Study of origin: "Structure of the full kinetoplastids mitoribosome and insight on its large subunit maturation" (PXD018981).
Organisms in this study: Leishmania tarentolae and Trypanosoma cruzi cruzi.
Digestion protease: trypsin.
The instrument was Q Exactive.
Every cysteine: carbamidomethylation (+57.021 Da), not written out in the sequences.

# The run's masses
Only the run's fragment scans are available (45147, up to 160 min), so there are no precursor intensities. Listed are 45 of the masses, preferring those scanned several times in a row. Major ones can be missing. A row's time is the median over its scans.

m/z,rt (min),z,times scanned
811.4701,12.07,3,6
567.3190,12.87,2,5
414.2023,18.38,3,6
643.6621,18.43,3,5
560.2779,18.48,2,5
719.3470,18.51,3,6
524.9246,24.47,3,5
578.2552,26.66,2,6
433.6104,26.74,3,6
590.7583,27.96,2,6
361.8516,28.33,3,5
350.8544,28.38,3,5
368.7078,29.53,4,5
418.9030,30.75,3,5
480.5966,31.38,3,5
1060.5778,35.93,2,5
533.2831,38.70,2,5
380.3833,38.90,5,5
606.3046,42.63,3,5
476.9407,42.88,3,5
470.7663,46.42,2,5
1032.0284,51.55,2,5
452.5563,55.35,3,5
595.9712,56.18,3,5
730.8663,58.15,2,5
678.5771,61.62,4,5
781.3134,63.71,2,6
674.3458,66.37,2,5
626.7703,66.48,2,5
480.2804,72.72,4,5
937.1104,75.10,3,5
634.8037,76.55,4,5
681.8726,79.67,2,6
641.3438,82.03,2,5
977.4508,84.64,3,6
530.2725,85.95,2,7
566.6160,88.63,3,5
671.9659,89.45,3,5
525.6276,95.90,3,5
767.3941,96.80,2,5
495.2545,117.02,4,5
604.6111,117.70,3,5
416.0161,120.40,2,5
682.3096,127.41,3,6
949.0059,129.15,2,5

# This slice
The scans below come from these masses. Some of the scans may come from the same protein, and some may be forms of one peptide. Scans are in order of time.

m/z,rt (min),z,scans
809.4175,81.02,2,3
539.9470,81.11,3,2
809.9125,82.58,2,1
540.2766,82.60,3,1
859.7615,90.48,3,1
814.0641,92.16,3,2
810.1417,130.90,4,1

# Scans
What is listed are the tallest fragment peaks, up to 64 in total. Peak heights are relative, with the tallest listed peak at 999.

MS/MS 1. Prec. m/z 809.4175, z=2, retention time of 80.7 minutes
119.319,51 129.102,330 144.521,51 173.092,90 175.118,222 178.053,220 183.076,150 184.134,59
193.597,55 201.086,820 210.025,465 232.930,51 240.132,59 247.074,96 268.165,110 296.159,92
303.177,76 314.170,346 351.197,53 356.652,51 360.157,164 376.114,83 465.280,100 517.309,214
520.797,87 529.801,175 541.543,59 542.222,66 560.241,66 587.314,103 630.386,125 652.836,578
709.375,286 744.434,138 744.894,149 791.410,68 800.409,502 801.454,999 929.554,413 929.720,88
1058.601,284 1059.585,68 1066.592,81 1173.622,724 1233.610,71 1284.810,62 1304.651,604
Assignment: EAIMDEKGNLTLQR, 0.99
Source protein: AMP-dependent synthetase/ligase domain-containing protein (C3747_41g67, A0A2V2X0Y5, Trypanosoma cruzi)
Fragment ions: y1 = 175.118, y2 = 303.177, y4 = 517.309, y5 = 630.386, y6 = 744.434, y7 = 801.454, y8 = 929.554, y8++ = 465.280, y9 = 1058.601, y9++ = 529.801, y10 = 1173.622, y10++ = 587.314, y11 = 1304.651, y11++ = 652.836, y12++ = 709.375, y13++ = 744.894, b2 = 201.086, b3 = 314.170, b5 = 560.241, y9-H2O++ = 520.797, b2-H2O = 183.076, b3-H2O = 296.159, b5-H2O = 542.222, a2 = 173.092, p-H2O++ = 800.409, MD internal = 247.074, IMD internal = 360.157, MDE internal = 376.114

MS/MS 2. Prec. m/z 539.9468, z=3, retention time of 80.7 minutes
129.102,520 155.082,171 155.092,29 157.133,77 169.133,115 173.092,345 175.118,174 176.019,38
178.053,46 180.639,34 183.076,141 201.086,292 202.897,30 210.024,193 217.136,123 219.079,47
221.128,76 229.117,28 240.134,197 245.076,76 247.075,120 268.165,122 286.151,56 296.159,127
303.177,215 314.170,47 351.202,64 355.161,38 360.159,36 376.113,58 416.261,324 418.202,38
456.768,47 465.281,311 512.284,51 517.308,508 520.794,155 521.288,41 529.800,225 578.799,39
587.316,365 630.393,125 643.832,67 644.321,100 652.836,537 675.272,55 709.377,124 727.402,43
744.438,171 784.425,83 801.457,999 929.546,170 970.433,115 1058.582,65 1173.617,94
Same neutral mass as scan 1, at another charge and at about the same time. The peaks in common include scan 1's y8, y8++, y9, y9++, y10, y10++, y11++ and y12++.
Assignment: EAIMDEKGNLTLQR, 0.99
Source protein: AMP-dependent synthetase/ligase domain-containing protein (C3747_41g67, A0A2V2X0Y5, Trypanosoma cruzi)
Fragment ions: y1 = 175.118, y2 = 303.177, y3 = 416.261, y4 = 517.308, y5 = 630.393, y6 = 744.438, y7 = 801.457, y8 = 929.546, y8++ = 465.281, y9 = 1058.582, y9++ = 529.800, y10 = 1173.617, y10++ = 587.316, y11++ = 652.836, y12++ = 709.377, b2 = 201.086, b3 = 314.170, y2-NH3 = 286.151, y6-NH3 = 727.402, y7-NH3 = 784.425, y8-NH3++ = 456.768, y9-H2O++ = 520.794, y9-NH3++ = 521.288, y10-NH3++ = 578.799, y11-H2O++ = 643.832, y11-NH3++ = 644.321, b2-H2O = 183.076, b3-H2O = 296.159, b9-H2O = 970.433, a2 = 173.092, MD-CO internal = 219.079, DE internal = 245.076, MD internal = 247.075, IMD internal = 360.159

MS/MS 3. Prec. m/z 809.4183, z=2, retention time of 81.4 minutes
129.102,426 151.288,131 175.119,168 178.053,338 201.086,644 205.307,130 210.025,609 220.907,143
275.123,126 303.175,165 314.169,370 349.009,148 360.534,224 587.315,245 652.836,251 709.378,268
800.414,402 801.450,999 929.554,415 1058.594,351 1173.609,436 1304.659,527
The same precursor as scan 1. Recurring here: scan 1's y7, y8, y9, y10, y10++, y11, y11++ and y12++.
Assignment: EAIMDEKGNLTLQR, 0.99
Source protein: AMP-dependent synthetase/ligase domain-containing protein (C3747_41g67, A0A2V2X0Y5, Trypanosoma cruzi)
Fragment ions: y1 = 175.119, y2 = 303.175, y7 = 801.450, y8 = 929.554, y9 = 1058.594, y10 = 1173.609, y10++ = 587.315, y11 = 1304.659, y11++ = 652.836, y12++ = 709.378, b2 = 201.086, b3 = 314.169, p-H2O++ = 800.414

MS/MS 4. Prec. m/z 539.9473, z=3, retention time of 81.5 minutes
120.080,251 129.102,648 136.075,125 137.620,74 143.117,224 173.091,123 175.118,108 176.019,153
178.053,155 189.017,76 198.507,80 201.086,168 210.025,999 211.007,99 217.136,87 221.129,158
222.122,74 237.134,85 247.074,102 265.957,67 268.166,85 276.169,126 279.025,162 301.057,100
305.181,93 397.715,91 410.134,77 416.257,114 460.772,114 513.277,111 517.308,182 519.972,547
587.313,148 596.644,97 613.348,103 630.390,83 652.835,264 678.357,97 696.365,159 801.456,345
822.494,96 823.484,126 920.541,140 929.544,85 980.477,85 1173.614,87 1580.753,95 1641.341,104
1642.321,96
Same neutral mass as scan 1, at another charge. The peaks in common include that scan's y1, y4, y5, y7, y8, y10, y10++ and y11++.
Assignment: EAIMDEKGNLTLQR, 0.99
Source protein: AMP-dependent synthetase/ligase domain-containing protein (C3747_41g67, A0A2V2X0Y5, Trypanosoma cruzi)
Fragment ions: y1 = 175.118, y3 = 416.257, y4 = 517.308, y5 = 630.390, y7 = 801.456, y8 = 929.544, y10 = 1173.614, y10++ = 587.313, y11++ = 652.835, b2 = 201.086, a2 = 173.091

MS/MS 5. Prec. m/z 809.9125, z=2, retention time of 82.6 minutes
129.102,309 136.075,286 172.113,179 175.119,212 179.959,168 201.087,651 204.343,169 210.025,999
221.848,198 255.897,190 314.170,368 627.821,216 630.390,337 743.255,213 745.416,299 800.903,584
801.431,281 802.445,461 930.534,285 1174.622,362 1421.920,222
Relative to scan 3, this peptide measures about 0.99 Da heavier. The peaks in common include that scan's b2, b3 and y1. Moved by the same mass: scan 3's y7 to 802.445, y8 to 930.534, y10 to 1174.622.
Assignment: EAIMDEKGN[Deamidated]LTLQR, 0.95
Source protein: AMP-dependent synthetase/ligase domain-containing protein (C3747_41g67, A0A2V2X0Y5, Trypanosoma cruzi)
Fragment ions: y1 = 175.119, y5 = 630.390, y6 = 745.416, y7 = 802.445, y8 = 930.534, y10 = 1174.622, b2 = 201.087, b3 = 314.170, p-H2O++ = 800.903

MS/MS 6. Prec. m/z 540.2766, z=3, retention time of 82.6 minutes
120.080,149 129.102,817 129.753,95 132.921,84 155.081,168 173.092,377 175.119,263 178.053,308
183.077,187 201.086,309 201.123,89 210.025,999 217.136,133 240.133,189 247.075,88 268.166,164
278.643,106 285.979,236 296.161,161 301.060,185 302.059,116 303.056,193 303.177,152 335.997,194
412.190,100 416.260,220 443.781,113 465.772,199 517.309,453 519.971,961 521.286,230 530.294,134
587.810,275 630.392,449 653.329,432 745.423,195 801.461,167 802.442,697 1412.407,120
Same neutral mass as scan 5, in a different charge state and at about the same time. The peaks in common include that scan's b2, y1, y5, y6 and y7.
Assignment: EAIMDEKGN[Deamidated]LTLQR, 0.99
Source protein: AMP-dependent synthetase/ligase domain-containing protein (C3747_41g67, A0A2V2X0Y5, Trypanosoma cruzi)
Fragment ions: y1 = 175.119, y2 = 303.177, y3 = 416.260, y4 = 517.309, y5 = 630.392, y6 = 745.423, y7 = 802.442, y8++ = 465.772, y9++ = 530.294, y10++ = 587.810, y11++ = 653.329, b2 = 201.086, y9-H2O++ = 521.286, b2-H2O = 183.077, b3-H2O = 296.161, a2 = 173.092, MD internal = 247.075

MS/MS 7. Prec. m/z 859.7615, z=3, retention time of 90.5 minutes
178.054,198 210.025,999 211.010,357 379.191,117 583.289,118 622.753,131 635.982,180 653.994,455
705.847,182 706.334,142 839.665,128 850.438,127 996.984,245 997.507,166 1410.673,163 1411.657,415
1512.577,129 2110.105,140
Assignment: none found

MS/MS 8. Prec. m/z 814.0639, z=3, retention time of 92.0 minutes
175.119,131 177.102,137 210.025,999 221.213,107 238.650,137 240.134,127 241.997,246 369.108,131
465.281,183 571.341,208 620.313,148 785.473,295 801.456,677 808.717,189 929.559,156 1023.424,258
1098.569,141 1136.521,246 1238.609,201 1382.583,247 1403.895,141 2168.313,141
Against scan 3, the neutral mass is about 822.35 Da heavier. Recurring here: that scan's y1, y7 and y8. Moved by the same mass: scan 3's b2 to 1023.424 (b9 here), b3 to 1136.521 (b10 here).
Assignment: GFCNTSREAIMDEKGNLTLQR, 0.90
Source protein: AMP-dependent synthetase/ligase domain-containing protein (C3747_41g67, A0A2V2X0Y5, Trypanosoma cruzi)
Fragment ions: y1 = 175.119, y7 = 801.456, y8 = 929.559, y8++ = 465.281, b9 = 1023.424, b10 = 1136.521, b12 = 1382.583, a2 = 177.102

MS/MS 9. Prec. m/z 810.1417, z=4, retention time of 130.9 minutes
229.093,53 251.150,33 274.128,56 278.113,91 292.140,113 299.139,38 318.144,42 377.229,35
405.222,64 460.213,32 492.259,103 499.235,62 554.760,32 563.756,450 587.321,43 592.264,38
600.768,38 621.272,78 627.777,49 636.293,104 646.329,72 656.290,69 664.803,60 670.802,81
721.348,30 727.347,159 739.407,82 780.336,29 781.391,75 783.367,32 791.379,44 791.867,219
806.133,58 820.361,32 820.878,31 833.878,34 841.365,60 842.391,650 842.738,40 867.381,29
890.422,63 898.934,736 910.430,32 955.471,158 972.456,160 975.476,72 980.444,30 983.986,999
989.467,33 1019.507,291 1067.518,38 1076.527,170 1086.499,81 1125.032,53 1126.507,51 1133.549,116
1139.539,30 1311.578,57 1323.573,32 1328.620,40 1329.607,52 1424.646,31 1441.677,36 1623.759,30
Assignment: GPHISPGYYNNAGLLTELVDERGFCNTSR, 0.99
Source protein: AMP-dependent synthetase/ligase domain-containing protein (C3747_41g67, A0A2V2X0Y5, Trypanosoma cruzi)
Fragment ions: y7 = 841.365, y8++ = 499.235, y9 = 1126.507, y9++ = 563.756, y10++ = 621.272, y11++ = 670.802, y12++ = 727.347, y13++ = 791.867, y14++ = 842.391, y15++ = 898.934, y16++ = 955.471, y17++ = 983.986, y18++ = 1019.507, y19++ = 1076.527, y20++ = 1133.549, b3 = 292.140, b4 = 405.222, b5 = 492.259, b7 = 646.329, b9 = 972.456, b10 = 1086.499, b11++ = 600.768, b12++ = 636.293, b13++ = 664.803, b14 = 1441.677, b14++ = 721.348, y4-NH3 = 460.213, y8-NH3 = 980.444, y11-NH3 = 1323.573, y14-NH3++ = 833.878, y15-NH3++ = 890.422, y17-NH3++ = 975.476, y19-H2O++ = 1067.518, y20-NH3++ = 1125.032, b3-H2O = 274.128, b8-H2O = 791.379, b11-NH3++ = 592.264, b12-NH3++ = 627.777, b13-NH3 = 1311.578, b13-NH3++ = 656.290, b14-NH3 = 1424.646, a4 = 377.229, NN internal = 229.093, HI internal = 251.150, YN internal = 278.113, PGY internal = 318.144

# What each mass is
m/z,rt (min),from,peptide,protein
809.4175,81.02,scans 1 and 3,EAIMDEKGNLTLQR,AMP-dependent synthetase/ligase domain-containing protein (A0A2V2X0Y5)
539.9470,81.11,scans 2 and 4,EAIMDEKGNLTLQR,AMP-dependent synthetase/ligase domain-containing protein (A0A2V2X0Y5)
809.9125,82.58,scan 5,EAIMDEKGN[Deamidated]LTLQR,AMP-dependent synthetase/ligase domain-containing protein (A0A2V2X0Y5)
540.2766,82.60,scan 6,EAIMDEKGN[Deamidated]LTLQR,AMP-dependent synthetase/ligase domain-containing protein (A0A2V2X0Y5)
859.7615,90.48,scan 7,unassigned,-
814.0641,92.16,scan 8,GFCNTSREAIMDEKGNLTLQR,AMP-dependent synthetase/ligase domain-containing protein (A0A2V2X0Y5)
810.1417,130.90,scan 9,GPHISPGYYNNAGLLTELVDERGFCNTSR,AMP-dependent synthetase/ligase domain-containing protein (A0A2V2X0Y5)

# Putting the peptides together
- Scans 1, 2, 3, 4, 5, 6, 8 and 9: 3 peptides of AMP-dependent synthetase/ligase domain-containing protein (C3747_41g67, A0A2V2X0Y5, Trypanosoma cruzi). These scans cover residues 474-516 of its 520 residues.